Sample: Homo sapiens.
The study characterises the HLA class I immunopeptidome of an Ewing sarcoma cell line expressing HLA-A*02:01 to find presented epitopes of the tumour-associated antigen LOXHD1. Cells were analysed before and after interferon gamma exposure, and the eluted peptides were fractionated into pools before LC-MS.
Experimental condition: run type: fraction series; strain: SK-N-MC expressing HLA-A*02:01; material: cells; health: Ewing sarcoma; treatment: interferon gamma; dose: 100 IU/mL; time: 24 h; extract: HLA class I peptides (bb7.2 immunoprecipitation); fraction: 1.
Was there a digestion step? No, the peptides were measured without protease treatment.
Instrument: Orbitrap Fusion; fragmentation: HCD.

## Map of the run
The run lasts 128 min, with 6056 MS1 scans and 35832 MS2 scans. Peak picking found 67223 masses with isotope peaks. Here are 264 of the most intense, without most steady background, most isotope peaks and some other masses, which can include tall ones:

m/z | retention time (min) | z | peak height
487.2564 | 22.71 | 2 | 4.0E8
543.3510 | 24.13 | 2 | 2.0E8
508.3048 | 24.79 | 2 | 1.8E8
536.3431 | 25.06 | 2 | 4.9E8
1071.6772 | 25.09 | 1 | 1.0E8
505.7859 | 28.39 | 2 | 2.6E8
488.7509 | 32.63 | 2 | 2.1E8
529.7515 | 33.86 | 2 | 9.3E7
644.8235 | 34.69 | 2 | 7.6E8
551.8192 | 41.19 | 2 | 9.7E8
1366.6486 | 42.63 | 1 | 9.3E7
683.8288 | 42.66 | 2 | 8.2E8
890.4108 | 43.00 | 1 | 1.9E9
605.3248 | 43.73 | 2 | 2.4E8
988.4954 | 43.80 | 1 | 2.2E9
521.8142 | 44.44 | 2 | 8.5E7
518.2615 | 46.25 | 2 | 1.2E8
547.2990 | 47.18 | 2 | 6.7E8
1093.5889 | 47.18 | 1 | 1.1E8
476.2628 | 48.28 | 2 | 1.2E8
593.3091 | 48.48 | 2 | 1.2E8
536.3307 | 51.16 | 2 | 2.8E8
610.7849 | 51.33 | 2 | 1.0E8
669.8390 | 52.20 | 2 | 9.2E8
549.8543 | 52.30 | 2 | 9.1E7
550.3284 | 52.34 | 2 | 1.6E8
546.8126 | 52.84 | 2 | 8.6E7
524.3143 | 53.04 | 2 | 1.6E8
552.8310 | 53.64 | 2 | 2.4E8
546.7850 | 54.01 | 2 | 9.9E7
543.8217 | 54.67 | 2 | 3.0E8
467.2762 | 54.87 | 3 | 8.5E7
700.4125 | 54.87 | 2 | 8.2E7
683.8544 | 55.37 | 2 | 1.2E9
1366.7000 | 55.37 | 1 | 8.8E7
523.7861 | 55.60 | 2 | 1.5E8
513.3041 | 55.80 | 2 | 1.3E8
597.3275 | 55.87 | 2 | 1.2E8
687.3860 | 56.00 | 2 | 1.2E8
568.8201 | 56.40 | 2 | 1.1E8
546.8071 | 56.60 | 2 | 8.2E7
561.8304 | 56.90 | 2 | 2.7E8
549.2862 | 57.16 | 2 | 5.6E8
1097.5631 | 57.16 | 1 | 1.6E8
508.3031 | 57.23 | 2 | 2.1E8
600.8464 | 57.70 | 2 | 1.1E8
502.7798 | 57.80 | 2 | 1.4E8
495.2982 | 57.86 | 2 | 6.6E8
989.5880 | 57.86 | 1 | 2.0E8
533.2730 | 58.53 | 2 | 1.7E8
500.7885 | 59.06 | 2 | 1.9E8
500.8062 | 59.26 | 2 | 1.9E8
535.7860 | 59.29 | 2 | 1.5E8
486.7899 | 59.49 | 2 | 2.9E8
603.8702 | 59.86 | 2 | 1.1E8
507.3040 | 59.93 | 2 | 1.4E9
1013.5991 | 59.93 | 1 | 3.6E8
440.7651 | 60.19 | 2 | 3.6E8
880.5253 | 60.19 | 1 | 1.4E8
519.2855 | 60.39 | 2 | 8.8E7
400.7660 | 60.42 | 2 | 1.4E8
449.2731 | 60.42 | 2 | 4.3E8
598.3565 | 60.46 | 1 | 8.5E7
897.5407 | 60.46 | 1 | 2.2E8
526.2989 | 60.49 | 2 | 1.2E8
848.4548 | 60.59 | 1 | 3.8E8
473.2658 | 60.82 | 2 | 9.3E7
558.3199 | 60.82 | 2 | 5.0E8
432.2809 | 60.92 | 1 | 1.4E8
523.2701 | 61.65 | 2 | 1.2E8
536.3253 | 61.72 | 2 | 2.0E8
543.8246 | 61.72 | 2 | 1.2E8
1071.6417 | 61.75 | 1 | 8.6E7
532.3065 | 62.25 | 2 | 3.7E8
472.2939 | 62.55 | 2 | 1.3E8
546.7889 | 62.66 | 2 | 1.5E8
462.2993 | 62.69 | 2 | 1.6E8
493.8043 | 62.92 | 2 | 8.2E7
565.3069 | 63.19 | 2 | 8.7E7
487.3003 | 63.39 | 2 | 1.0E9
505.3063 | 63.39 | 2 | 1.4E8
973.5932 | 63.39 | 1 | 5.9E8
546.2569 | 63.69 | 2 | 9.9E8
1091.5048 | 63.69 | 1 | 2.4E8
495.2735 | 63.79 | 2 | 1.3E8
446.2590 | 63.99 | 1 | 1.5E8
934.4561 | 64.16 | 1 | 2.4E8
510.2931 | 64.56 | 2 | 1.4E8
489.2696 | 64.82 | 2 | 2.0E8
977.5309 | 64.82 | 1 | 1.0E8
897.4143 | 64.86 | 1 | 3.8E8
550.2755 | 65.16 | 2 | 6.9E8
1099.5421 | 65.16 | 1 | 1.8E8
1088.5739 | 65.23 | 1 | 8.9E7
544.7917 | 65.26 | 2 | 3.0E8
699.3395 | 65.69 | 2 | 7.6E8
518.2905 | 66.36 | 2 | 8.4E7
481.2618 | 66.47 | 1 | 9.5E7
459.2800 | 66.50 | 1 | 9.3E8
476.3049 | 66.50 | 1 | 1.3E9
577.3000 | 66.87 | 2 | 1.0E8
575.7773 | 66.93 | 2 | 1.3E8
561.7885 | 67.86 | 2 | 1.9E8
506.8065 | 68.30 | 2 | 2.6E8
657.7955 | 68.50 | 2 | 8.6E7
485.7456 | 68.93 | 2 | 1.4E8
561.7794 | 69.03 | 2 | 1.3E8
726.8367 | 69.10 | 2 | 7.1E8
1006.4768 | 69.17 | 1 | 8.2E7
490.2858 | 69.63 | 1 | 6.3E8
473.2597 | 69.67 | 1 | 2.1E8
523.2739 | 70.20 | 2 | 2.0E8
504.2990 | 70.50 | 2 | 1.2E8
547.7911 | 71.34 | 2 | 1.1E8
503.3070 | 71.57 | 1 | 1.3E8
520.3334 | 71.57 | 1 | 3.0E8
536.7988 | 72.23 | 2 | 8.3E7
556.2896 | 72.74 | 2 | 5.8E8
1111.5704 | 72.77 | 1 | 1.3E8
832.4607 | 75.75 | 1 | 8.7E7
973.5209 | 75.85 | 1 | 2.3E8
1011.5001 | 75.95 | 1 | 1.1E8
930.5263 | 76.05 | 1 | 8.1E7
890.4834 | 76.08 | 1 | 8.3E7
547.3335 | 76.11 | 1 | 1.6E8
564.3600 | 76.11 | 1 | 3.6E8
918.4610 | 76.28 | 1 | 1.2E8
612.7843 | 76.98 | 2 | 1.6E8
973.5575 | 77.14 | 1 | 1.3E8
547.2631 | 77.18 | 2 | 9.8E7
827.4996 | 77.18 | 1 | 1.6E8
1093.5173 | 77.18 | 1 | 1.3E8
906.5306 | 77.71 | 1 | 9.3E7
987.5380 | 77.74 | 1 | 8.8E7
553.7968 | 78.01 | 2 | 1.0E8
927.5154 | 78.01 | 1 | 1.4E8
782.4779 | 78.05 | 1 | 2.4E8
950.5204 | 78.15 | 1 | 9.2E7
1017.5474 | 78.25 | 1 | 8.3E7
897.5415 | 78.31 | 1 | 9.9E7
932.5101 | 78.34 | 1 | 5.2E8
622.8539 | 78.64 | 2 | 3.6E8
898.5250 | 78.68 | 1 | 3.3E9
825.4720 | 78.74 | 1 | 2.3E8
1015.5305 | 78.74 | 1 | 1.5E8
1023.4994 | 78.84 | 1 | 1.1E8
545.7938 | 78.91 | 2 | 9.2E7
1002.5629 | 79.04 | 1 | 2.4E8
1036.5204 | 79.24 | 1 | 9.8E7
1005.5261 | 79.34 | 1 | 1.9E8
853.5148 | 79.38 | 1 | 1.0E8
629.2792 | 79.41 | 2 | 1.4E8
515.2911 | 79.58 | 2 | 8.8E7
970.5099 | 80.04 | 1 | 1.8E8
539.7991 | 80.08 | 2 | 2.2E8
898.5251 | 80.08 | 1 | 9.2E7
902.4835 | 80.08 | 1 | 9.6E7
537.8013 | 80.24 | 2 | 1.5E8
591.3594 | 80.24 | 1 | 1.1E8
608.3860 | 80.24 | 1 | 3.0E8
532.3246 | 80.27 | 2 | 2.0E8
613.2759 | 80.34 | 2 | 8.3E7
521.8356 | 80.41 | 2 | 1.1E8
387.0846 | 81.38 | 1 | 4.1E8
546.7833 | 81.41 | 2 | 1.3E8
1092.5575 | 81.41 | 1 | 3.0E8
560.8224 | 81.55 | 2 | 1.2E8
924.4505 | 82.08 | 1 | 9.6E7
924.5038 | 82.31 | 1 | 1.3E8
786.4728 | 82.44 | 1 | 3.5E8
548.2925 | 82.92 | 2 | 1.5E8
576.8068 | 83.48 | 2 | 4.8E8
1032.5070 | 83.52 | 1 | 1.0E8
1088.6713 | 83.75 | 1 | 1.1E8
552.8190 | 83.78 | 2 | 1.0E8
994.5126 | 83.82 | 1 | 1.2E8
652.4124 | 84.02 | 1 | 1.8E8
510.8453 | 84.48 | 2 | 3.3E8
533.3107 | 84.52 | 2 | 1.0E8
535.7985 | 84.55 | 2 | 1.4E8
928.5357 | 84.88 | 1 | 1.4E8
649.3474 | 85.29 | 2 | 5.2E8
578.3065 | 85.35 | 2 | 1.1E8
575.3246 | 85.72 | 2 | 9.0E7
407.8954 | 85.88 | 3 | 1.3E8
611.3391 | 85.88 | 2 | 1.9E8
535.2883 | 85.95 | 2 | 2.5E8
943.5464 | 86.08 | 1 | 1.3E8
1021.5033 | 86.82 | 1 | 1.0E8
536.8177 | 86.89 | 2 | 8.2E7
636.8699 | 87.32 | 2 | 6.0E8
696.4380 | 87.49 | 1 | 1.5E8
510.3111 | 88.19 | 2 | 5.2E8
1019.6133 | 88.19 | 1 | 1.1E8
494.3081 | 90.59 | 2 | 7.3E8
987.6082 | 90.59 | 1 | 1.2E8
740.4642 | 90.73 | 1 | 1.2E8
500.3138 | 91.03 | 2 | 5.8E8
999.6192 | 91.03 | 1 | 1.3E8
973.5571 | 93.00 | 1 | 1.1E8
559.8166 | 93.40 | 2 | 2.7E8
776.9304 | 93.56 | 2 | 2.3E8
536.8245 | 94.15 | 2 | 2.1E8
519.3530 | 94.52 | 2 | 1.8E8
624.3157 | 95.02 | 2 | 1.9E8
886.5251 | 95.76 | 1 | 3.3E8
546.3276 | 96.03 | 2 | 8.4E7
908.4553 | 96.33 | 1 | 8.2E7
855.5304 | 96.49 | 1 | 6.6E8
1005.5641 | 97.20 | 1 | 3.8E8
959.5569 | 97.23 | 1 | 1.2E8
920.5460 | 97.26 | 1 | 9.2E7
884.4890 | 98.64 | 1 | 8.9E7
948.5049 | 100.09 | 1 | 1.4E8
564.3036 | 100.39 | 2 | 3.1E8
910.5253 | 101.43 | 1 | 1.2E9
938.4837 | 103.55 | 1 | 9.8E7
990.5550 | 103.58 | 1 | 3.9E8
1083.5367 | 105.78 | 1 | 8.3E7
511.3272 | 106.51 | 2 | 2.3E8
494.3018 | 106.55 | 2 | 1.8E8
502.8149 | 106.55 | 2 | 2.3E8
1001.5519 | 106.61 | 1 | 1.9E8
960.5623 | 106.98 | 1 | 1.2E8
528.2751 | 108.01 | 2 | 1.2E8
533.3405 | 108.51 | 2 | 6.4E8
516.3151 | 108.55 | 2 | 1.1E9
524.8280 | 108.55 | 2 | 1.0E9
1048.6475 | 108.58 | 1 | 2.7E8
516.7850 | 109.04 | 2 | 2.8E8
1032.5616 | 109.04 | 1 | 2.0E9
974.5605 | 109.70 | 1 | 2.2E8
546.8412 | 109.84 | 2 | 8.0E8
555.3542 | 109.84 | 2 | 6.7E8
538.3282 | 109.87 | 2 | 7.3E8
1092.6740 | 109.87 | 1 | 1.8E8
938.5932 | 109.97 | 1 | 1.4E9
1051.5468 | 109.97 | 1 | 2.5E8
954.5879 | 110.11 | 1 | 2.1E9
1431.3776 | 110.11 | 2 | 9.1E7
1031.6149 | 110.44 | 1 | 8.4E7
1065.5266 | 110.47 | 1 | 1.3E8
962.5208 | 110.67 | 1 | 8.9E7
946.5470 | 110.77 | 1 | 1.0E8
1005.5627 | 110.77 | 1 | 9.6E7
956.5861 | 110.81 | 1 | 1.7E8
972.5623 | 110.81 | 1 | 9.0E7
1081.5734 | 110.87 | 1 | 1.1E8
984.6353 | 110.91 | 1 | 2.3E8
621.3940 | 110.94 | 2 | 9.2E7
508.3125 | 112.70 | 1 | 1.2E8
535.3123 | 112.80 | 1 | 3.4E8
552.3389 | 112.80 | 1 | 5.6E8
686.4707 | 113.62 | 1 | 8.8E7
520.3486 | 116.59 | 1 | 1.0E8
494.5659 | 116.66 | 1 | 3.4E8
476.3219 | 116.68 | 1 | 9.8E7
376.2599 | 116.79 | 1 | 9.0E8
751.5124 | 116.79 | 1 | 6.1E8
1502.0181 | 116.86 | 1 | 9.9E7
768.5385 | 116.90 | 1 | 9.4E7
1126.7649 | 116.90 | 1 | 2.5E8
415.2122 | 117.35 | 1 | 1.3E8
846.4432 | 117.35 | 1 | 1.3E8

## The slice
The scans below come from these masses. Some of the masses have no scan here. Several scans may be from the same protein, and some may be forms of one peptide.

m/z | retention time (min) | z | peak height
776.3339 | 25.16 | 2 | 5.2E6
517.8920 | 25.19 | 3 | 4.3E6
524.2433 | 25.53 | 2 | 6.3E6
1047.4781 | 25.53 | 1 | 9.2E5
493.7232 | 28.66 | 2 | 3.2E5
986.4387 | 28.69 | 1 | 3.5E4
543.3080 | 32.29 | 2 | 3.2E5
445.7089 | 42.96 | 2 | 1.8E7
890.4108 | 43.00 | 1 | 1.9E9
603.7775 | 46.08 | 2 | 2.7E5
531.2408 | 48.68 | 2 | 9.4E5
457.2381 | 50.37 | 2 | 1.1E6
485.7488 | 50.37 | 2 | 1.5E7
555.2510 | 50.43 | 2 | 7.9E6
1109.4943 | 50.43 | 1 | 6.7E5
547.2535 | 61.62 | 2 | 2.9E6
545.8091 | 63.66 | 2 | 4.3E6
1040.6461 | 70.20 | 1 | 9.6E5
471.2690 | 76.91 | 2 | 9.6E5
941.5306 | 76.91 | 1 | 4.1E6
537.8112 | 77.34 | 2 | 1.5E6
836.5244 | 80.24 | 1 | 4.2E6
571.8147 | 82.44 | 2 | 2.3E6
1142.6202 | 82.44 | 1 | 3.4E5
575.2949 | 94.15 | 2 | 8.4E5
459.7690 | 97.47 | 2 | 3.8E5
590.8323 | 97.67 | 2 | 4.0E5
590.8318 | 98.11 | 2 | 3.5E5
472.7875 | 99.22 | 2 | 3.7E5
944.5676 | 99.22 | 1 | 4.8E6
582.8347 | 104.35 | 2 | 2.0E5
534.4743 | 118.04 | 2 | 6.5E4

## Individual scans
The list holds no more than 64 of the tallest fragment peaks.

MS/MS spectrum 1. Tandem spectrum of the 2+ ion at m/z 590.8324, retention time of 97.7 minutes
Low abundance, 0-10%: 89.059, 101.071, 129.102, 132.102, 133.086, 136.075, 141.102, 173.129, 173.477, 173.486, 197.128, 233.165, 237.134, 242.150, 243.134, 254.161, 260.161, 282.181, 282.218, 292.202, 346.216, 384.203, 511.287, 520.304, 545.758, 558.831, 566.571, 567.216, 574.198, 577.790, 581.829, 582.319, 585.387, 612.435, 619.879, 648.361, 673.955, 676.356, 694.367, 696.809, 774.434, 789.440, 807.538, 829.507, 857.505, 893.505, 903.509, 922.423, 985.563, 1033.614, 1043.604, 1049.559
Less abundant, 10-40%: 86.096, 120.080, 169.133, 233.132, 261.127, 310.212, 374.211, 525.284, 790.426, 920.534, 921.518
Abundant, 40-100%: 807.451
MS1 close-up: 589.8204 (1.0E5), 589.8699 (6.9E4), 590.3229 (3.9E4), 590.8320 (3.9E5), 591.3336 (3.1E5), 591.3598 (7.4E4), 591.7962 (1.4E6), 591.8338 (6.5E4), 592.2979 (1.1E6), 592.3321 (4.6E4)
Peptide call: M(ox)LLPRFFQL
Assignment confidence: firm
Source protein: Serine/threonine-protein phosphatase 4 regulatory subunit 1 (PPP4R1, Q8TF05)
Fragment assignments: 807.451 is y6; 261.127 is b2; 920.534 is y7; 374.211 is b3; 233.132 is a2; 525.284 is b8(2+); 86.096 is Imm-L/I; 120.080 is Imm-F; 790.426 is y6-NH3; 310.212 is b3-CH4SO; 132.102 is y1; 197.128 is b2-CH4SO; 676.356 is int(PRFFQ); 582.319 is precursor-NH3(2+); 242.150 is y2-H2O; 558.831 is precursor-CH4SO(2+); 243.134 is y2-NH3; 254.161 is int(PR); 260.161 is y2; 1033.614 is y8; 774.434 is b6; 1049.559 is b8; 581.829 is precursor-H2O(2+); 101.071 is Imm-Q; 346.216 is a3; 857.505 is b7-CH4SO; 985.563 is b8-CH4SO

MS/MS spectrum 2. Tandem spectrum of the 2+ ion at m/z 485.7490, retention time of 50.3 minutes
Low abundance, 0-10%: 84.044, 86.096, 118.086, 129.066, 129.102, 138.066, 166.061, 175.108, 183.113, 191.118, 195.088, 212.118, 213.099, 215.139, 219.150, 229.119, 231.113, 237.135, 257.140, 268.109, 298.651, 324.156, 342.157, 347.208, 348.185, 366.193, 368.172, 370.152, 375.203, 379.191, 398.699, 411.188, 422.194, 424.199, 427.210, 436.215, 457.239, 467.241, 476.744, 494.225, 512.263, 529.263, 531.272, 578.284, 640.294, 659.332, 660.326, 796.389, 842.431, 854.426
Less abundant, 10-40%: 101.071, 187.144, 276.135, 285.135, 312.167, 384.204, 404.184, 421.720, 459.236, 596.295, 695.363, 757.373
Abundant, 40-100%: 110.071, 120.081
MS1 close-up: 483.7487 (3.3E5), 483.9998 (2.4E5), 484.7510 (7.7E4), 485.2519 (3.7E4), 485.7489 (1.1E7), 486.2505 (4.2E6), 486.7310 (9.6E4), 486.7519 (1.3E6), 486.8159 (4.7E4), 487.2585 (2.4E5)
Peptide call: GAFVHFHGV
Assignment confidence: firm
Source protein: Adiponectin receptor protein 2 (ADIPOR2, Q86V24)
Fragment assignments: 120.081 is Imm-F; 110.071 is Imm-H; 312.167 is y3; 596.295 is y5; 285.135 is int(HF); 101.071 is a2; 276.135 is b3; 421.720 is y7(2+); 384.204 is int(FVH); 459.236 is y4; 695.363 is y6; 257.140 is int(HF-CO); 298.651 is y5(2+); 118.086 is y1; 129.066 is b2; 175.108 is y2; 195.088 is int(HG); 237.135 is int(VH); 348.185 is y6(2+); 842.431 is y7; 398.699 is b7(2+); 427.210 is b8(2+); 512.263 is b5; 476.744 is precursor-H2O(2+); 796.389 is b7; 659.332 is b6; 375.203 is b4; 347.208 is a4; 342.157 is int(FHG); 422.194 is int(HFH); 457.239 is y8(2+); 531.272 is int(FVHF)

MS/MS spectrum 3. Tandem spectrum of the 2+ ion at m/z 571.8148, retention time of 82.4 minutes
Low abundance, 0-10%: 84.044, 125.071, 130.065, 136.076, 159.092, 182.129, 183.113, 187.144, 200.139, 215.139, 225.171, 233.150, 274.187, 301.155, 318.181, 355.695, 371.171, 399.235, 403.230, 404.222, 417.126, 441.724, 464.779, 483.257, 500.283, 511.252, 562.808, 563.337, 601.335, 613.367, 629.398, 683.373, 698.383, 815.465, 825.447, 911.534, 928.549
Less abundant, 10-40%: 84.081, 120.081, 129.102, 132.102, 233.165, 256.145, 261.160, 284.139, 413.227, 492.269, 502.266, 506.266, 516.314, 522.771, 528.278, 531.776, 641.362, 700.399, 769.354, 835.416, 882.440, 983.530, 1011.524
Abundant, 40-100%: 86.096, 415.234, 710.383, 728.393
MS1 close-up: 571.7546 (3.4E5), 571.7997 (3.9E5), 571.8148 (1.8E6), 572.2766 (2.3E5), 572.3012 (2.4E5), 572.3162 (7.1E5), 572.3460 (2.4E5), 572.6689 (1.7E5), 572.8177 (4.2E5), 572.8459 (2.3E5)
Peptide call: RLEEISPWL
Assignment confidence: firm
Source protein: Serine/threonine-protein kinase SMG1 (SMG1, Q96Q15)
Fragment assignments: 728.393 is b6; 710.383 is b6-H2O; 86.096 is Imm-L/I; 415.234 is y3; 641.362 is b5; 528.278 is b4; 1011.524 is b8; 284.139 is int(PW); 132.102 is y1; 700.399 is a6; 506.266 is b8(2+); 502.266 is y4; 413.227 is b7(2+); 256.145 is int(PW-CO); 983.530 is a8; 159.092 is Imm-W; 500.283 is a4; 562.808 is precursor-H2O(2+); 355.695 is b6-H2O(2+); 399.235 is b3; 404.222 is b7-H2O(2+); 613.367 is a5; 511.252 is b4-NH3; 318.181 is y2; 825.447 is b7; 84.044 is Imm-E-H2O; 371.171 is int(SPW)

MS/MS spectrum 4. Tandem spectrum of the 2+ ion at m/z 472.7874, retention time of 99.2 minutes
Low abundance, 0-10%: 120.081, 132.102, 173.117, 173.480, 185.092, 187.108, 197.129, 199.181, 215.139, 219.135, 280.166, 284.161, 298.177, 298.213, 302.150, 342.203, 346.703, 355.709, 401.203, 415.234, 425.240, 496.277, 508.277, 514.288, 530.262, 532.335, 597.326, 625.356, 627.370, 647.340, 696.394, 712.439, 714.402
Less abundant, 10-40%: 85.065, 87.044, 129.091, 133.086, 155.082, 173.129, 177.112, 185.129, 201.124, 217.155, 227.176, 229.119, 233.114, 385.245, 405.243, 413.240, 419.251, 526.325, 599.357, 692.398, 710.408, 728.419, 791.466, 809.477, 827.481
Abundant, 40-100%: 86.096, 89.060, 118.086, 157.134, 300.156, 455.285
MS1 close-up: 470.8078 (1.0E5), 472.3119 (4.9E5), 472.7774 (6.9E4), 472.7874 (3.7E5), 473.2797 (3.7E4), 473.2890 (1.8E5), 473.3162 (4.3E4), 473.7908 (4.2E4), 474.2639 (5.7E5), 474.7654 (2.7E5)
Peptide call: AIDILTTVV
Assignment confidence: firm
Source protein: Importin-9 (IPO9, Q96P70)
Fragment assignments: 118.086 is y1; 86.096 is Imm-L/I; 157.134 is a2; 455.285 is int(IDIL); 300.156 is b3; 201.124 is int(TV); 185.129 is b2; 809.477 is b8-H2O; 413.240 is b4; 229.119 is int(ID); 710.408 is b7-H2O; 217.155 is y2; 827.481 is b8; 526.325 is b5; 419.251 is y4; 385.245 is a4; 173.129 is int(TV-CO); 227.176 is int(IL); 728.419 is b7; 342.203 is int(IDI); 199.181 is int(IL-CO); 197.129 is int(LT-H2O); 627.370 is b6; 532.335 is y5; 215.139 is int(LT)

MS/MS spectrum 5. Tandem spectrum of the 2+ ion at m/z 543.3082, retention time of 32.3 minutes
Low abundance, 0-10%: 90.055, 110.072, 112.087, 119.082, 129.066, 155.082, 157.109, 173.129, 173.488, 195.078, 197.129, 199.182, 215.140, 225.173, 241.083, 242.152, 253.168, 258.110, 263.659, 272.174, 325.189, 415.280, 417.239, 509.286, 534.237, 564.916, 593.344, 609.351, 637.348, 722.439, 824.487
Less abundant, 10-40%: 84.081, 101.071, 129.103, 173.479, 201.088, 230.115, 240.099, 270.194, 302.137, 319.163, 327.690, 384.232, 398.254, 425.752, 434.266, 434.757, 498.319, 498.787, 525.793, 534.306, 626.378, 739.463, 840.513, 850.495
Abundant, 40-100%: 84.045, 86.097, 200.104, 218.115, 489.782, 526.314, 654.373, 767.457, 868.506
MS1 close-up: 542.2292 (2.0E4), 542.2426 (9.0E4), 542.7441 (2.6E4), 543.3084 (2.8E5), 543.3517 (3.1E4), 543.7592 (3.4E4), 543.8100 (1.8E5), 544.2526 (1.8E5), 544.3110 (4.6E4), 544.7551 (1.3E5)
Peptide call: RLQQQLTQA
Assignment confidence: firm
Source protein: Transducin beta-like protein 2 (TBL2, Q9Y4P3)
Fragment assignments: 868.506 is b7; 767.457 is b6; 654.373 is b5; 86.097 is Imm-L/I; 218.115 is y2; 526.314 is b4; 200.104 is y2-H2O; 489.782 is b8-H2O(2+); 84.045 is Imm-Q-NH3; 739.463 is a6; 434.757 is b7(2+); 201.088 is y2-NH3; 101.071 is Imm-Q; 425.752 is b7-H2O(2+); 398.254 is b3; 534.306 is precursor-H2O(2+); 850.495 is b7-H2O; 626.378 is a5; 498.787 is b8(2+); 319.163 is y3; 230.115 is int(TQ); 840.513 is a7; 270.194 is b2; 384.232 is b6(2+); 327.690 is b5(2+); 302.137 is y3-NH3; 498.319 is a4; 637.348 is b5-NH3; 215.140 is int(LT); 112.087 is Imm-R-NH3; 253.168 is b2-NH3; 197.129 is int(LT-H2O); 509.286 is b4-NH3; 90.055 is y1; 242.152 is int(LQ); 263.659 is b4(2+)

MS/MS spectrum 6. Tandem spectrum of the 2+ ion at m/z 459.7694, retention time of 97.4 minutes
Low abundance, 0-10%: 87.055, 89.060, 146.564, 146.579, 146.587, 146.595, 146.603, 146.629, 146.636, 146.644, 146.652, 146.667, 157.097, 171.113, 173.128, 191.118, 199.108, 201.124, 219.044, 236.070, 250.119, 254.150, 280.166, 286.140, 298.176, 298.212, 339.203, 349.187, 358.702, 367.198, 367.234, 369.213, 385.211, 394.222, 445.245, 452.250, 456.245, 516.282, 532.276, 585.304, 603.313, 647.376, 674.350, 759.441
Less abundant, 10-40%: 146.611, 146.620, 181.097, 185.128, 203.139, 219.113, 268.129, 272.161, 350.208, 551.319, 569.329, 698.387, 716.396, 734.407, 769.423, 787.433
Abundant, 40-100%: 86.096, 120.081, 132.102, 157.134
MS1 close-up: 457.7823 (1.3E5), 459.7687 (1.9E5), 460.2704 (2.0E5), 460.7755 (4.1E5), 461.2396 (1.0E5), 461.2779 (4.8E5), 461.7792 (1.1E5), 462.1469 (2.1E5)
Peptide call: ALSPTVFAL
Assignment confidence: good
Source protein: Serine/threonine-protein kinase SMG1 (SMG1, Q96Q15)
Fragment assignments: 86.096 is Imm-L/I; 132.102 is y1; 120.081 is Imm-F; 157.134 is a2; 185.128 is b2; 203.139 is y2; 787.433 is b8; 716.396 is b7; 181.097 is int(PT-H2O); 569.329 is b6; 769.423 is b8-H2O; 551.319 is b6-H2O; 350.208 is y3; 268.129 is int(SPT-H2O); 219.113 is int(FA); 734.407 is y7; 698.387 is b7-H2O; 272.161 is b3; 199.108 is int(PT); 280.166 is int(LSP-H2O); 647.376 is y6; 191.118 is int(FA-CO); 298.176 is int(LSP); 254.150 is b3-H2O; 171.113 is int(PT-CO); 385.211 is int(SPTV); 173.128 is int(LS-CO); 201.124 is int(LS); 286.140 is int(SPT); 452.250 is b5-H2O; 516.282 is int(PTVFA); 445.245 is int(PTVF); 759.441 is a8; 369.213 is b4

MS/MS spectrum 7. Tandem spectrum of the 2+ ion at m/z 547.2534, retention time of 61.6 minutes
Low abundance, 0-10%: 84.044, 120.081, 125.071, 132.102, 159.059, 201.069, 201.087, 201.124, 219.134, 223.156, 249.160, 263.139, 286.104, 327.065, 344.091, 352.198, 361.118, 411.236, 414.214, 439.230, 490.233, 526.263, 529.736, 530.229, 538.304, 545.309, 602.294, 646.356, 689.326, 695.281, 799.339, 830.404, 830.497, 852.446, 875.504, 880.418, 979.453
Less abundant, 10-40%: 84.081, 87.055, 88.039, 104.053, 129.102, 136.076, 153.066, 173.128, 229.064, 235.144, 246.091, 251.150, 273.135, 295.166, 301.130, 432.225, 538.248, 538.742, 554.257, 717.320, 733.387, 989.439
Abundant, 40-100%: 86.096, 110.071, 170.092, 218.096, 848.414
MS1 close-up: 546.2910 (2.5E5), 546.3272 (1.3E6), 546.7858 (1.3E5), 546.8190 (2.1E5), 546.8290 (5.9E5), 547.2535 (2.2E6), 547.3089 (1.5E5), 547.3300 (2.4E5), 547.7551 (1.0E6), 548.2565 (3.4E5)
Peptide call: NMDSTLHYI
Assignment confidence: firm
Source protein: Serine/threonine-protein phosphatase 4 regulatory subunit 1 (PPP4R1, Q8TF05)
Fragment assignments: 848.414 is y7; 110.071 is Imm-H; 218.096 is a2; 86.096 is Imm-L/I; 136.076 is Imm-Y; 246.091 is b2; 432.225 is y3; 88.039 is Imm-D; 733.387 is y6; 104.053 is Imm-M; 301.130 is int(HY); 87.055 is a1; 538.248 is precursor-H2O(2+); 273.135 is int(HY-CO); 251.150 is int(LH); 538.742 is precursor-NH3(2+); 295.166 is y2; 229.064 is b2-NH3; 646.356 is y5; 545.309 is y4; 361.118 is b3; 132.102 is y1; 439.230 is int(STLH); 830.404 is y7-H2O; 490.233 is y8(2+); 979.453 is y8; 352.198 is int(TLH); 799.339 is b7; 414.214 is y3-H2O; 344.091 is b3-NH3; 223.156 is int(LH-CO)

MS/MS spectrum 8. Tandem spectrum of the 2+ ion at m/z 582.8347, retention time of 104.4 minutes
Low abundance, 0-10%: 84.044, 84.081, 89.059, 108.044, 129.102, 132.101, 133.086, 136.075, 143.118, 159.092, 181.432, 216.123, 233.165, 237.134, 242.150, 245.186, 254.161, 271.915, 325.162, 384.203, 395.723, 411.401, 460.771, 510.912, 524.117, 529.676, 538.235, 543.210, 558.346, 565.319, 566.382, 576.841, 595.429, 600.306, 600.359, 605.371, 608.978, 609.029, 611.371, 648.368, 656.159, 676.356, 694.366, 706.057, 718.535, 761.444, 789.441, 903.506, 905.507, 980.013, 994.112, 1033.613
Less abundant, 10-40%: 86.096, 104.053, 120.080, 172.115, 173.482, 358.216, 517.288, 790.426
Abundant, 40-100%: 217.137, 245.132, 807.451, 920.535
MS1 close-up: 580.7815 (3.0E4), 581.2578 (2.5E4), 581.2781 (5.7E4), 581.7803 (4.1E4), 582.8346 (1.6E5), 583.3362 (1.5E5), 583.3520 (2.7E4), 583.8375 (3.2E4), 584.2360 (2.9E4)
Relative to scan 1, this peptide measures about 16.00 Da lighter. Shared peaks include scan 1's y1, y6, y7 and y8. Shifted by that mass, divided by the ion's charge: that scan's b2 to 245.132, b3 to 358.216, b8(2+) to 517.288.
Peptide call: MLLPRFFQL
Assignment confidence: firm
Source protein: Serine/threonine-protein phosphatase 4 regulatory subunit 1 (PPP4R1, Q8TF05)
Fragment assignments: 807.451 is y6; 217.137 is a2; 920.535 is y7; 245.132 is b2; 86.096 is Imm-L/I; 358.216 is b3; 120.080 is Imm-F; 517.288 is b8(2+); 790.426 is y6-NH3; 104.053 is Imm-M; 1033.613 is y8; 676.356 is int(PRFFQ); 132.101 is y1; 905.507 is b7; 242.150 is y2-H2O; 460.771 is y7(2+); 611.371 is b5; 903.506 is y7-NH3; 254.161 is int(PR); 84.044 is Imm-Q-NH3

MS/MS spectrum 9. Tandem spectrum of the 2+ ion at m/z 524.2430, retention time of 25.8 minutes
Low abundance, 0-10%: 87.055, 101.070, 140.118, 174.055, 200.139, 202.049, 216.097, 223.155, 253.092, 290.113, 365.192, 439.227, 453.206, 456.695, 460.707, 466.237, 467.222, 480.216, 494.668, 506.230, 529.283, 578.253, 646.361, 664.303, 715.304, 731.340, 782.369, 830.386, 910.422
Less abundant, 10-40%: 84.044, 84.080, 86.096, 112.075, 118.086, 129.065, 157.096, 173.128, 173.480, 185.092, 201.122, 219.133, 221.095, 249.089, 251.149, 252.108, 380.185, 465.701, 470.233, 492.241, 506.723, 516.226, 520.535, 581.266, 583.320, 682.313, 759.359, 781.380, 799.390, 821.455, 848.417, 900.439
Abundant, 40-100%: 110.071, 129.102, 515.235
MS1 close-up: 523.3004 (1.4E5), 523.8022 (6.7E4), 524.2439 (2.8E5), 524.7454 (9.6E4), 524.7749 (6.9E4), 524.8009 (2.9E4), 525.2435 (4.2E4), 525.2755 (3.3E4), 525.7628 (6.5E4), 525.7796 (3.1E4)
Peptide call: M(ox)TSEIHNTV
Assignment confidence: firm
Source protein: Centromere/kinetochore protein zw10 homolog (ZW10, O43264)
Fragment assignments: 515.235 is precursor-H2O(2+); 110.071 is Imm-H; 799.390 is y7; 249.089 is b2; 84.044 is Imm-E-H2O; 492.241 is precursor-CH4SO(2+); 465.701 is b8(2+); 251.149 is int(IH); 252.108 is int(HN); 86.096 is Imm-L/I; 470.233 is y4; 781.380 is y7-H2O; 221.095 is a2; 201.122 is y2-H2O; 219.133 is y2; 583.320 is y5; 118.086 is y1; 185.092 is b2-CH4SO; 900.439 is y8; 87.055 is Imm-N; 782.369 is y7-NH3; 216.097 is int(NT); 467.222 is int(SEIH); 453.206 is y4-NH3; 365.192 is int(IHN); 456.695 is b8-H2O(2+); 466.237 is int(IHNT); 223.155 is int(IH-CO); 715.304 is b6

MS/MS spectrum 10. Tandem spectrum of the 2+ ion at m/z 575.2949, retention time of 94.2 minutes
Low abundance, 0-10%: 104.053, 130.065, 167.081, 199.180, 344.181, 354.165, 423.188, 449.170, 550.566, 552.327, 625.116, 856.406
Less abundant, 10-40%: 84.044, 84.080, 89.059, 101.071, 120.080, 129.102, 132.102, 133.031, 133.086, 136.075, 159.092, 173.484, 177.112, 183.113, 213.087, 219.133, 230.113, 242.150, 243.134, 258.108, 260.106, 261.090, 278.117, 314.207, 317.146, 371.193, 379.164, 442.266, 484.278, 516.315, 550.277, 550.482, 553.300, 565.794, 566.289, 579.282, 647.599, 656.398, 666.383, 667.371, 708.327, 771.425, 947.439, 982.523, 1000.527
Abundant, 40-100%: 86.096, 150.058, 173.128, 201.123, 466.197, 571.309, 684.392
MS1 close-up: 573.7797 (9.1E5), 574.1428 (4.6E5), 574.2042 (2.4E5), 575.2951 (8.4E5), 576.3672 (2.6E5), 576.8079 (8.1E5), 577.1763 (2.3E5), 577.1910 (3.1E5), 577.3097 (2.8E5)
Peptide call: SLLQEISTQM
Assignment confidence: firm
Source protein: Serine/threonine-protein kinase SMG1 (SMG1, Q96Q15)
Fragment assignments: 684.392 is b6; 466.197 is y4; 86.096 is Imm-L/I; 173.128 is a2; 150.058 is y1; 571.309 is b5; 201.123 is b2; 260.106 is y2-H2O; 261.090 is y2-NH3; 242.150 is int(LQ); 566.289 is precursor-H2O(2+); 278.117 is y2; 579.282 is y5; 1000.527 is b9; 371.193 is int(LQE); 314.207 is b3; 101.071 is Imm-Q; 84.044 is Imm-E-H2O; 258.108 is int(QE); 230.113 is int(TQ); 771.425 is b7; 183.113 is b2-H2O; 666.383 is b6-H2O; 442.266 is b4; 667.371 is b6-NH3; 243.134 is int(EI); 553.300 is b5-H2O; 656.398 is a6; 317.146 is int(STQ); 982.523 is b9-H2O; 708.327 is y6; 379.164 is y3; 484.278 is int(LLQE); 449.170 is y4-NH3; 104.053 is Imm-M

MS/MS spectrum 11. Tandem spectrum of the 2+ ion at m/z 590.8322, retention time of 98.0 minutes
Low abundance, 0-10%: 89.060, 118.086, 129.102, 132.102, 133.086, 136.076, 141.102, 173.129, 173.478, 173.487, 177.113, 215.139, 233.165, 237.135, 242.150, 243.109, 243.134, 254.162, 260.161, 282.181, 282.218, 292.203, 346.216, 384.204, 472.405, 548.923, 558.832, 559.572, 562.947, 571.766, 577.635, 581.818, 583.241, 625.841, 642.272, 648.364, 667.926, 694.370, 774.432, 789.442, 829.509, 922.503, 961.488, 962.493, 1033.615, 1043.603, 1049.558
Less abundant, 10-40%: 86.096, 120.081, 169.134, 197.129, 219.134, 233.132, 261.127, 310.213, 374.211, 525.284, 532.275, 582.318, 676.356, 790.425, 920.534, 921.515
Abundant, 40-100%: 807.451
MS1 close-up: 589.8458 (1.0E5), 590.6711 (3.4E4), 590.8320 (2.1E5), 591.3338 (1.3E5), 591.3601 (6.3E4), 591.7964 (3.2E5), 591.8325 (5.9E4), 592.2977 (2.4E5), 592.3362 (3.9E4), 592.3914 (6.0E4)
The same precursor as scan 1 and at about the same time. The peaks in common include scan 1's b6, b8, b8(2+), y1, y2, y6, y7 and y8.
Peptide call: M(ox)LLPRFFQL
Assignment confidence: firm
Source protein: Serine/threonine-protein phosphatase 4 regulatory subunit 1 (PPP4R1, Q8TF05)
Fragment assignments: 807.451 is y6; 374.211 is b3; 233.132 is a2; 525.284 is b8(2+); 920.534 is y7; 261.127 is b2; 86.096 is Imm-L/I; 120.081 is Imm-F; 310.213 is b3-CH4SO; 790.425 is y6-NH3; 676.356 is int(PRFFQ); 582.318 is precursor-NH3(2+); 197.129 is b2-CH4SO; 558.832 is precursor-CH4SO(2+); 132.102 is y1; 1049.558 is b8; 242.150 is y2-H2O; 774.432 is b6; 243.134 is y2-NH3; 254.162 is int(PR); 581.818 is precursor-H2O(2+); 1033.615 is y8; 346.216 is a3; 260.161 is y2

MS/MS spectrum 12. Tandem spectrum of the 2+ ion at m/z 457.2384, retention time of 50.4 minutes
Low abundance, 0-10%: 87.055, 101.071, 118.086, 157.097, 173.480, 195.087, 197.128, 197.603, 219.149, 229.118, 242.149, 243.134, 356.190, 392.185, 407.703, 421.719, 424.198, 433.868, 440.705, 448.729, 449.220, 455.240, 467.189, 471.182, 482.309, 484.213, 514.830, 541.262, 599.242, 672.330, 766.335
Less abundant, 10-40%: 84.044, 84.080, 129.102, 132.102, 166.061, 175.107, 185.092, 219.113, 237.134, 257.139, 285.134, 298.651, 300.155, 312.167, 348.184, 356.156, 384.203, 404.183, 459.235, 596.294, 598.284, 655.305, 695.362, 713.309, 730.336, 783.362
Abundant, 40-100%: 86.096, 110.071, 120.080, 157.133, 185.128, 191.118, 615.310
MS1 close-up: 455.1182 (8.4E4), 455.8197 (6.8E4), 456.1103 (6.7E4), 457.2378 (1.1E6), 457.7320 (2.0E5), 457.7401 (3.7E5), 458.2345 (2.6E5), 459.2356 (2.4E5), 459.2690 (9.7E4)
Compared with scan 2, this peptide measures about 57.02 Da lighter. Shared peaks include that scan's y2, y3, y4, y5, y5(2+), y6, y6(2+) and y7(2+). Shifted by that mass: scan 2's b3 to 219.113 (b2 here), b5 to 455.240 (b4 here).
Peptide call: AFVHFHGV
Assignment confidence: firm
Source protein: Adiponectin receptor protein 2 (ADIPOR2, Q86V24)
Fragment assignments: 120.080 is Imm-F; 110.071 is Imm-H; 191.118 is a2; 312.167 is y3; 219.113 is b2; 596.294 is y5; 695.362 is y6; 348.184 is y6(2+); 384.203 is int(FVH); 459.235 is y4; 298.651 is y5(2+); 175.107 is y2; 421.719 is y7(2+); 118.086 is y1; 157.097 is y2-H2O; 455.240 is b4; 448.729 is precursor-NH3(2+)

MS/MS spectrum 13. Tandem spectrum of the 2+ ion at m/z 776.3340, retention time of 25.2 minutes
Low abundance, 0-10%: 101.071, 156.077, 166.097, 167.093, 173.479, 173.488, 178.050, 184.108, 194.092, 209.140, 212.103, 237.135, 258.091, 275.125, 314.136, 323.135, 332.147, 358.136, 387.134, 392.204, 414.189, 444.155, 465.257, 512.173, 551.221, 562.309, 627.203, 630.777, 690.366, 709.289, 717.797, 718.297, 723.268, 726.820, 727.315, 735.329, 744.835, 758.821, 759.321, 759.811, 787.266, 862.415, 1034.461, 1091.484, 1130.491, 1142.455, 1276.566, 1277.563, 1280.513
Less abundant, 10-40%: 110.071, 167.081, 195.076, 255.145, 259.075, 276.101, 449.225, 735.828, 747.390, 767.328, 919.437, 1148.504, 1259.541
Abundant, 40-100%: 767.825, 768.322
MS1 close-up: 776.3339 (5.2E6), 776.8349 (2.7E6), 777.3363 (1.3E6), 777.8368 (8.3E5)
Peptide call: QM(ox)QGGDGDGGALGHHV
Assignment confidence: firm
Source protein: Septin-2 (SEPTIN2, Q15019)
Fragment assignments: 768.322 is precursor-NH3(2+) iso1; 767.825 is precursor-NH3(2+); 110.071 is Imm-H; 255.145 is y2; 767.328 is precursor-H2O(2+); 919.437 is y10; 747.390 is y8; 1148.504 is y13; 259.075 is b2-NH3; 449.225 is y4; 276.101 is b2; 1259.541 is y14-NH3; 101.071 is a1; 392.204 is y3; 387.134 is b3-NH3; 1091.484 is y12; 562.309 is y5; 444.155 is b4-NH3; 275.125 is int(HH); 1034.461 is y11; 718.297 is b15(2+) iso1; 1277.563 is y14 iso1; 212.103 is b2-CH4SO; 690.366 is y7; 237.135 is y2-H2O; 1142.455 is b13-H2O; 258.091 is b2-H2O; 332.147 is int(GHH); 1276.566 is y14; 862.415 is y9; 1130.491 is y13-H2O; 717.797 is b15(2+); 787.266 is b8-H2O; 358.136 is int(QGGD)

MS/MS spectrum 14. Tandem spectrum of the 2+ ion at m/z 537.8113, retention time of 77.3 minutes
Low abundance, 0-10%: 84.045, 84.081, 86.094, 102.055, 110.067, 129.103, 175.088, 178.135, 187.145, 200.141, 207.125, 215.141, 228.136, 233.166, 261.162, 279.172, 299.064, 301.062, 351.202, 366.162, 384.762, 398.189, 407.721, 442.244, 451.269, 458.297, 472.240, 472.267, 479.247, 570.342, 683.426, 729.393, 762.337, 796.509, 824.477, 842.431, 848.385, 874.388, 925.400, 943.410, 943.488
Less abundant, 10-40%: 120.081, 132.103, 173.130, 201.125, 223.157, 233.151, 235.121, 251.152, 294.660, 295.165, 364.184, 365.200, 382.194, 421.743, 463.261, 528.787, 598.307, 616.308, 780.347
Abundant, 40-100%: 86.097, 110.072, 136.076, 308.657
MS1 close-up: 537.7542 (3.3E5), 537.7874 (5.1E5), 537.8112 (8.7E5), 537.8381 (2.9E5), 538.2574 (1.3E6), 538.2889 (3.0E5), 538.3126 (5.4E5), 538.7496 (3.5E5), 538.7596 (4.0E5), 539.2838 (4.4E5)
Peptide call: HLMPHLLTL
Assignment confidence: firm
Source protein: Serine/threonine-protein phosphatase 4 regulatory subunit 1 (PPP4R1, Q8TF05)
Fragment assignments: 86.097 is Imm-L/I; 110.072 is Imm-H; 308.657 is b5(2+); 132.103 is y1; 365.200 is b6(2+); 251.152 is b2; 616.308 is b5; 233.151 is y2; 364.184 is b3-H2O; 223.157 is a2; 421.743 is b7(2+); 382.194 is b3; 463.261 is b8-H2O(2+); 235.121 is int(PH); 215.141 is y2-H2O; 472.267 is b8(2+); 479.247 is b4; 729.393 is b6; 824.477 is y7; 207.125 is int(PH-CO); 366.162 is int(MPH)

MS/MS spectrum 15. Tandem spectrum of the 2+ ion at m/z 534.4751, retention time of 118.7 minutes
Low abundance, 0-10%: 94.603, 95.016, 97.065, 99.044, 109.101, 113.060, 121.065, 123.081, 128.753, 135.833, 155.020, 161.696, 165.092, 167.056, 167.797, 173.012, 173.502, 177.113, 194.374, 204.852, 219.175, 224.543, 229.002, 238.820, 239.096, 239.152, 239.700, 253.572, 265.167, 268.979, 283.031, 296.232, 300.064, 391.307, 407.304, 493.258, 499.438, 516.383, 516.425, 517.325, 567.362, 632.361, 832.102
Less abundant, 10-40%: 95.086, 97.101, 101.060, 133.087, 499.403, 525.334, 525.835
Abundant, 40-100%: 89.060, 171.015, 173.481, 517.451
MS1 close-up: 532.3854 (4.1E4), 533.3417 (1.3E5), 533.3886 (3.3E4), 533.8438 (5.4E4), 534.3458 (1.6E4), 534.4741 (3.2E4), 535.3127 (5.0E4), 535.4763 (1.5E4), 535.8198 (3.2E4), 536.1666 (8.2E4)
Peptide call: no confident match

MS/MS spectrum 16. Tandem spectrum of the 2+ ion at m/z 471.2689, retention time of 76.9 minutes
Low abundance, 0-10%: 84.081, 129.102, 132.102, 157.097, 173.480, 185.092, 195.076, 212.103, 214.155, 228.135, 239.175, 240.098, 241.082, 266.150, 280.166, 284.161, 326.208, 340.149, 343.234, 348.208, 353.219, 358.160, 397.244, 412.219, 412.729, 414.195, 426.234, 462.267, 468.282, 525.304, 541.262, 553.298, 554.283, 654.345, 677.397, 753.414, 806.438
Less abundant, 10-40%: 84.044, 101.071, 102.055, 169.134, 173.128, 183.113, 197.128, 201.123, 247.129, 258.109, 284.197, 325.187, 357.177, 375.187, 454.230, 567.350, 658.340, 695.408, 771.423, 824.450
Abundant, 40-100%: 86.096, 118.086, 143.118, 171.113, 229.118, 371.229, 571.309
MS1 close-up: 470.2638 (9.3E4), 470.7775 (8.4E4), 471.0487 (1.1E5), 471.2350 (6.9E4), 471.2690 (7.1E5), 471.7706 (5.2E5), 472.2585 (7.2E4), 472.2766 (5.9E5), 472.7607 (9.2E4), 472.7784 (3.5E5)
Peptide call: GILSPVQEV
Assignment confidence: firm
Source protein: Importin-9 (IPO9, Q96P70)
Fragment assignments: 86.096 is Imm-L/I; 143.118 is a2; 571.309 is y5; 118.086 is y1; 229.118 is y2-H2O; 171.113 is b2; 371.229 is b4; 658.340 is y6; 824.450 is b8; 169.134 is int(PV-CO); 325.187 is int(PVQ); 84.044 is Imm-E-H2O; 284.197 is b3; 695.408 is b7; 183.113 is int(LS-H2O); 771.423 is y7; 101.071 is Imm-Q; 357.177 is y3-H2O; 454.230 is int(PVQE); 201.123 is int(LS); 197.128 is int(PV); 375.187 is y3; 102.055 is Imm-E; 247.129 is y2; 567.350 is b6; 173.128 is int(LS-CO); 258.109 is int(QE); 412.219 is int(SPVQ); 185.092 is int(SP); 284.161 is int(SPV); 228.135 is int(VQ); 240.098 is int(QE-H2O); 353.219 is b4-H2O; 554.283 is y5-NH3; 157.097 is int(SP-CO); 266.150 is int(SPV-H2O); 468.282 is b5; 753.414 is y7-H2O; 358.160 is y3-NH3; 343.234 is a4; 553.298 is y5-H2O; 462.267 is precursor-H2O(2+); 806.438 is b8-H2O; 397.244 is int(LSPV); 677.397 is b7-H2O

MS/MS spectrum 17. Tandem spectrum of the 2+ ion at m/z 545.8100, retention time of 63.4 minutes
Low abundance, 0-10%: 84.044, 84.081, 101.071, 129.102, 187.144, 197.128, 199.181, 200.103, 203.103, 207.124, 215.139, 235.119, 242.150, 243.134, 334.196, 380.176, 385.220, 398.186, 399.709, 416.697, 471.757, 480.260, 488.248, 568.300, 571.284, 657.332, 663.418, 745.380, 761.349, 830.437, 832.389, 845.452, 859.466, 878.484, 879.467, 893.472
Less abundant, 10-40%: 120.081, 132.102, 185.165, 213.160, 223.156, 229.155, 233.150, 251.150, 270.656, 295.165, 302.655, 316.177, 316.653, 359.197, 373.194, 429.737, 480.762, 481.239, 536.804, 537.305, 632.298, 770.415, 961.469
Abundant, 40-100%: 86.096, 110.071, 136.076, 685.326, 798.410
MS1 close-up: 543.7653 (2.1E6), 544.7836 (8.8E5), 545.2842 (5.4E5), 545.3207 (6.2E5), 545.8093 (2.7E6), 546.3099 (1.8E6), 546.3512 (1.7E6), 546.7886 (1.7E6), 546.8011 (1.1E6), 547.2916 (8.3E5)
Relative to scan 14, the neutral mass is about 16.00 Da heavier. Recurring here: scan 14's b2, y1 and y2. Moved by the same mass, divided by the ion's charge: that scan's b3 to 398.186, b5 to 632.298, b5(2+) to 316.653, b6 to 745.380, b6(2+) to 373.194.
Peptide call: HLM(ox)PHLLTL
Assignment confidence: firm
Source protein: Serine/threonine-protein phosphatase 4 regulatory subunit 1 (PPP4R1, Q8TF05)
Fragment assignments: 86.096 is Imm-L/I; 110.071 is Imm-H; 316.653 is b5(2+); 132.102 is y1; 373.194 is b6(2+); 632.298 is b5; 537.305 is precursor-H2O(2+) iso1; 251.150 is b2; 536.804 is precursor-H2O(2+); 223.156 is a2; 233.150 is y2; 429.737 is b7(2+); 480.260 is b8(2+); 215.139 is y2-H2O; 568.300 is b5-CH4SO; 380.176 is b3-H2O; 398.186 is b3; 745.380 is b6
Probably mixed in: RLDGENIYI [z=2] - 295.165 is y2; 385.220 is b3; 571.284 is b5; 685.326 is b6; 798.410 is b7; 961.469 is b8

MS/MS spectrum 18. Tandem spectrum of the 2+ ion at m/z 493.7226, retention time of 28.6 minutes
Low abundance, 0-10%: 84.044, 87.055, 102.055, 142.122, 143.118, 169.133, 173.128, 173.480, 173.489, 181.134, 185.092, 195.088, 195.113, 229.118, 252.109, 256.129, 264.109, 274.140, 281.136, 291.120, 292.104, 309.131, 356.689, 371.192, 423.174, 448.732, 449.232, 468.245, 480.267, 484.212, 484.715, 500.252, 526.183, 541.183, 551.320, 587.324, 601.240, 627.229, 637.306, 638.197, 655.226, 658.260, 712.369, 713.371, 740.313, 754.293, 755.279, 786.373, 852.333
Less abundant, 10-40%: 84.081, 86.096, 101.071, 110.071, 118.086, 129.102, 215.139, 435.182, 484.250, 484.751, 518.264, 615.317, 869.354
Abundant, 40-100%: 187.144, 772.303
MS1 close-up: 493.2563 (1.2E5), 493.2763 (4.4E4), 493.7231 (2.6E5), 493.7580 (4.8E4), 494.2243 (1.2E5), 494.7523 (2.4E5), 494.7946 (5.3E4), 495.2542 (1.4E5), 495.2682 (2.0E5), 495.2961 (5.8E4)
Peptide call: TINGHNCEV
Assignment confidence: firm
Source protein: Heterogeneous nuclear ribonucleoprotein A3 (HNRNPA3, P51991)
Fragment assignments: 187.144 is a2; 772.303 is y7; 86.096 is Imm-L/I; 110.071 is Imm-H; 215.139 is b2; 869.354 is b8; 118.086 is y1; 435.182 is b8(2+); 309.131 is int(NGH); 423.174 is int(NGHN); 84.044 is Imm-E-H2O; 658.260 is y6; 484.715 is precursor-H2O(2+); 755.279 is y7-NH3; 195.088 is int(GH); 601.240 is y5; 754.293 is y7-H2O; 229.118 is y2-H2O; 740.313 is b7; 102.055 is Imm-E; 252.109 is int(HN); 852.333 is b8-NH3; 87.055 is Imm-N; 637.306 is b6
Probably mixed in: KM(ox)LEPPPSA [z=2] - 274.140 is y3; 371.192 is y4; 468.245 is y5; 518.264 is b4; 615.317 is b5; 712.369 is b6

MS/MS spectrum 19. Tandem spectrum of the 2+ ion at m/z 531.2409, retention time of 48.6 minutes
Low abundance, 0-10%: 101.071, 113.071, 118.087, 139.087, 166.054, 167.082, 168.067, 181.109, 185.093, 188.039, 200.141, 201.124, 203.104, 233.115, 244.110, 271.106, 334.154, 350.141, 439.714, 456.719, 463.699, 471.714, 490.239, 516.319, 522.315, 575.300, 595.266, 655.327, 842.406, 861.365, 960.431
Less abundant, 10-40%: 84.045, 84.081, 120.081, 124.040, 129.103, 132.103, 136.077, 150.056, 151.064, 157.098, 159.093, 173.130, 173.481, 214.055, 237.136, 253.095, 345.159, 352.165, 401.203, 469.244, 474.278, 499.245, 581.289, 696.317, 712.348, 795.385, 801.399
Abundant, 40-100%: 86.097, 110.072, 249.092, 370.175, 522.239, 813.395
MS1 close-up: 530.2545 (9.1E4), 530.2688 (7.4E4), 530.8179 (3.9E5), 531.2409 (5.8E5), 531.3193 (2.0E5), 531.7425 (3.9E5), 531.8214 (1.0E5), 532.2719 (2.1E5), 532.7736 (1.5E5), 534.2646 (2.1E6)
Peptide call: TM(ox)TGWVHDV
Assignment confidence: firm
Source protein: Dipeptidyl peptidase 1 (CTSC, P53634)
Fragment assignments: 110.072 is Imm-H; 813.395 is y7; 522.239 is precursor-H2O(2+); 370.175 is y3; 249.092 is b2; 253.095 is int(HD); 712.348 is y6; 159.093 is Imm-W; 469.244 is y4; 237.136 is int(VH); 499.245 is precursor-CH4SO(2+); 795.385 is y7-H2O; 352.165 is y3-H2O; 345.159 is int(TGW); 185.093 is b2-CH4SO; 655.327 is y5; 244.110 is int(GW); 233.115 is y2; 350.141 is b3; 118.087 is y1; 471.714 is y8-H2O(2+); 463.699 is b8-H2O(2+); 960.431 is y8

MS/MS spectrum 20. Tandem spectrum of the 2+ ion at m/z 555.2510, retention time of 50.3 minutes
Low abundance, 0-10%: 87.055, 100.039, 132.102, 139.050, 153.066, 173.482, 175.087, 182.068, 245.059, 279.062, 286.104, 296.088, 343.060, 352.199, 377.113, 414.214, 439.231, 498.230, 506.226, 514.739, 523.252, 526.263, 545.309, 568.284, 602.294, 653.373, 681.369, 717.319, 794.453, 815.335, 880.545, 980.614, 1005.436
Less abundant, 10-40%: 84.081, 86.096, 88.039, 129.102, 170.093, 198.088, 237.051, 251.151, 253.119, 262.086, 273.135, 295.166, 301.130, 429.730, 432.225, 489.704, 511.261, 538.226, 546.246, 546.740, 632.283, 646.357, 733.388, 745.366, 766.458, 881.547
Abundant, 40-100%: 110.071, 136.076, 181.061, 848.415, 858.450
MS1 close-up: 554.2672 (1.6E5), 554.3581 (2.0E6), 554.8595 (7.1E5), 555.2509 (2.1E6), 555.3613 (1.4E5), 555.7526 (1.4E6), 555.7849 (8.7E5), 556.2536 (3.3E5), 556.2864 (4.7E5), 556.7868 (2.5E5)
Against scan 7, the neutral mass is about 16.00 Da heavier. Recurring here: that scan's y1, y2, y3, y4, y5, y6 and y7. Shifted by that mass, divided by the ion's charge: scan 7's b2 to 262.086, b3 to 377.113, b7 to 815.335, y8(2+) to 498.230.
Peptide call: NM(ox)DSTLHYI
Assignment confidence: firm
Source protein: Serine/threonine-protein phosphatase 4 regulatory subunit 1 (PPP4R1, Q8TF05)
Fragment assignments: 110.071 is Imm-H; 136.076 is Imm-Y; 848.415 is y7; 86.096 is Imm-L/I; 432.225 is y3; 262.086 is b2; 733.388 is y6; 295.166 is y2; 301.130 is int(HY); 546.740 is precursor-NH3(2+); 198.088 is b2-CH4SO; 489.704 is b8(2+); 88.039 is Imm-D; 546.246 is precursor-H2O(2+); 273.135 is int(HY-CO); 646.357 is y5; 251.151 is int(LH); 87.055 is a1; 545.309 is y4; 439.231 is int(STLH); 523.252 is precursor-CH4SO(2+); 245.059 is b2-NH3; 815.335 is b7; 132.102 is y1; 352.199 is int(TLH); 377.113 is b3; 414.214 is y3-H2O; 498.230 is y8(2+)

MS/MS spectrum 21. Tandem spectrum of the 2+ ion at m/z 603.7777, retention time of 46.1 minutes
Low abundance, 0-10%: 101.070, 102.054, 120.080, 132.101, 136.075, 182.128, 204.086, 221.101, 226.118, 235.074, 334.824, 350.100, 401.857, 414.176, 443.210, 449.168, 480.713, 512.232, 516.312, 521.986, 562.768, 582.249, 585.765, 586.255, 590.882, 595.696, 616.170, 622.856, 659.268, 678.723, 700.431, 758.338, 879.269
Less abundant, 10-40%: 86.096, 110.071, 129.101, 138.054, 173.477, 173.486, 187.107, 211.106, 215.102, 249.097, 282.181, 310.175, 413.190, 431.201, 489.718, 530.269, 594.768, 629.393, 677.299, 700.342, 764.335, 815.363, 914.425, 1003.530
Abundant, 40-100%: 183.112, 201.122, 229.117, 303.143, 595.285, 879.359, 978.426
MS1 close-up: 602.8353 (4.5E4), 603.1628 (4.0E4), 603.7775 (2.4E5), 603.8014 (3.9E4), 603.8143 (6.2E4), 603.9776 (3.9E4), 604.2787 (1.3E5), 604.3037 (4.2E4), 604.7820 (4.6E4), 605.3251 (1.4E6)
Peptide call: EVVDSM(ox)VQHF
Assignment confidence: firm
Source protein: Protein argonaute-3 (AGO3, Q9H9G7)
Fragment assignments: 879.359 is y7; 201.122 is a2; 978.426 is y8; 229.117 is b2; 303.143 is y2; 489.718 is y8(2+); 764.335 is y6; 110.071 is Imm-H; 594.768 is precursor-H2O(2+); 431.201 is y3; 677.299 is y5; 530.269 is y4; 413.190 is y3-H2O; 215.102 is int(VD); 310.175 is b3-H2O; 211.106 is b2-H2O; 914.425 is y8-CH4SO; 815.363 is y7-CH4SO; 187.107 is int(VD-CO); 449.168 is int(VDSM(ox)); 480.713 is y8-H2O(2+); 414.176 is y3-NH3; 120.080 is Imm-F; 101.070 is Imm-Q; 512.232 is b5-H2O; 102.054 is a1; 659.268 is b6-H2O; 758.338 is b7-H2O; 350.100 is int(DSM(ox)); 443.210 is b4; 235.074 is int(SM(ox))

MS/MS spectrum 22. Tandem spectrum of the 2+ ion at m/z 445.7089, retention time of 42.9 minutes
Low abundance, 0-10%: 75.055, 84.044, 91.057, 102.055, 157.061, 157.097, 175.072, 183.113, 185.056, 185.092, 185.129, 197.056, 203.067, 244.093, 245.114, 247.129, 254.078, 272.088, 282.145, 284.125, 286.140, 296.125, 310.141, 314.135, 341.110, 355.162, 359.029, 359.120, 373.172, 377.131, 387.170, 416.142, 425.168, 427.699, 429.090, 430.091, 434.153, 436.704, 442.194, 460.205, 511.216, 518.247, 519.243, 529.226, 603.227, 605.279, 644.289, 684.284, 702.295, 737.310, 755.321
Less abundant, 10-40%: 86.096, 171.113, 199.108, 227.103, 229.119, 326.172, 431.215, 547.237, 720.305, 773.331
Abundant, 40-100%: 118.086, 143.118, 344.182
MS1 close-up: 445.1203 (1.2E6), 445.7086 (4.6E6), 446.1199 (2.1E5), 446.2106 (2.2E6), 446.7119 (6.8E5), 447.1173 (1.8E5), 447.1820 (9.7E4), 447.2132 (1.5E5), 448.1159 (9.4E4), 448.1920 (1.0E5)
Peptide call: GIDSSSPEV
Assignment confidence: firm
Source protein: Poly(rC)-binding protein 1 (PCBP1, Q15365)
Fragment assignments: 143.118 is a2; 118.086 is y1; 344.182 is y3; 86.096 is Imm-L/I; 171.113 is b2; 227.103 is int(PE); 773.331 is b8; 229.119 is y2-H2O; 199.108 is int(PE-CO); 720.305 is y7; 547.237 is b6; 326.172 is y3-H2O; 431.215 is y4; 286.140 is b3; 755.321 is b8-H2O; 102.055 is Imm-E; 529.226 is b6-H2O; 203.067 is int(DS); 373.172 is b4; 175.072 is int(SS); 157.061 is int(SS-H2O); 185.092 is int(SP); 314.135 is int(SPE); 442.194 is b5-H2O; 84.044 is Imm-E-H2O; 702.295 is y7-H2O; 247.129 is y2; 460.205 is b5; 157.097 is int(SP-CO); 644.289 is b7; 605.279 is y6; 436.704 is precursor-H2O(2+); 519.243 is a6; 355.162 is b4-H2O; 518.247 is y5; 185.056 is int(DS-H2O); 296.125 is int(SPE-H2O); 377.131 is int(DSSS)

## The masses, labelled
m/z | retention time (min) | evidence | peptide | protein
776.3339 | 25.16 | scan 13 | QM(ox)QGGDGDGGALGHHV | SEPTIN2
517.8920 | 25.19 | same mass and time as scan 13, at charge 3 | QM(ox)QGGDGDGGALGHHV | SEPTIN2
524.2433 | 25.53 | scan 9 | M(ox)TSEIHNTV | ZW10
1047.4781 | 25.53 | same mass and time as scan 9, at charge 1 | M(ox)TSEIHNTV | ZW10
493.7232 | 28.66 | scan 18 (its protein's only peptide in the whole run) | TINGHNCEV | HNRNPA3 (rests on one peptide)
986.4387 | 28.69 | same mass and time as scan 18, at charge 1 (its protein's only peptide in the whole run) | TINGHNCEV | HNRNPA3 (rests on one peptide)
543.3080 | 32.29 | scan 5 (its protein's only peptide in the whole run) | RLQQQLTQA | TBL2 (rests on one peptide)
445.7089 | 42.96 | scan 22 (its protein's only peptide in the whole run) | GIDSSSPEV | PCBP1 (rests on one peptide)
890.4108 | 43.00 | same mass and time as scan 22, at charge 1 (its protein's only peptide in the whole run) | GIDSSSPEV | PCBP1 (rests on one peptide)
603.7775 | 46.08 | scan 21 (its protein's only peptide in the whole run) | EVVDSM(ox)VQHF | AGO3 (rests on one peptide)
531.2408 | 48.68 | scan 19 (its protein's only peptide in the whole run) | TM(ox)TGWVHDV | CTSC (rests on one peptide)
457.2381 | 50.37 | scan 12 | AFVHFHGV | ADIPOR2
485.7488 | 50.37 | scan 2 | GAFVHFHGV | ADIPOR2
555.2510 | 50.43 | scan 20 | NM(ox)DSTLHYI | PPP4R1
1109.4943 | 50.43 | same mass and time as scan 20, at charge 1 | NM(ox)DSTLHYI | PPP4R1
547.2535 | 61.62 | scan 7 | NMDSTLHYI | PPP4R1
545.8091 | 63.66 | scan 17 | HLM(ox)PHLLTL | PPP4R1
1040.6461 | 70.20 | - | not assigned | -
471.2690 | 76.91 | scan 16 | GILSPVQEV | IPO9
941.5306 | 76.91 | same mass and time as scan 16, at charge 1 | GILSPVQEV | IPO9
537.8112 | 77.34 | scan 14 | HLMPHLLTL | PPP4R1
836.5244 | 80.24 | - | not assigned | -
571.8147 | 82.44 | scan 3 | RLEEISPWL | SMG1
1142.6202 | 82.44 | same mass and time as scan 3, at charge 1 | RLEEISPWL | SMG1
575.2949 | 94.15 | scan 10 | SLLQEISTQM | SMG1
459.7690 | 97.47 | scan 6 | ALSPTVFAL | SMG1
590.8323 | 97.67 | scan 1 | M(ox)LLPRFFQL | PPP4R1
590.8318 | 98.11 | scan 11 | M(ox)LLPRFFQL | PPP4R1
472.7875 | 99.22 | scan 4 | AIDILTTVV | IPO9
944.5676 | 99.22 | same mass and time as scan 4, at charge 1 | AIDILTTVV | IPO9
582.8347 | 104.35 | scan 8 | MLLPRFFQL | PPP4R1
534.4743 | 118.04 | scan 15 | not assigned | -

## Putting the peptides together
- Scans 1, 7, 8, 11, 14, 17 and 20: 3 peptides of Serine/threonine-protein phosphatase 4 regulatory subunit 1 (PPP4R1, Q8TF05). These scans cover residues 252-260, 583-591 and 865-873 of its 950 residues.
- Scans 2 and 12: 2 peptides of Adiponectin receptor protein 2 (ADIPOR2, Q86V24). These scans cover residues 358-366 of its 386 residues.
- Scans 3, 6 and 10: 3 peptides of Serine/threonine-protein kinase SMG1 (SMG1, Q96Q15). These scans cover residues 633-641, 2091-2099 and 2581-2590 of its 3661 residues.
- Scans 4 and 16: 2 peptides of Importin-9 (IPO9, Q96P70). These scans cover residues 31-39 and 670-678 of its 1041 residues.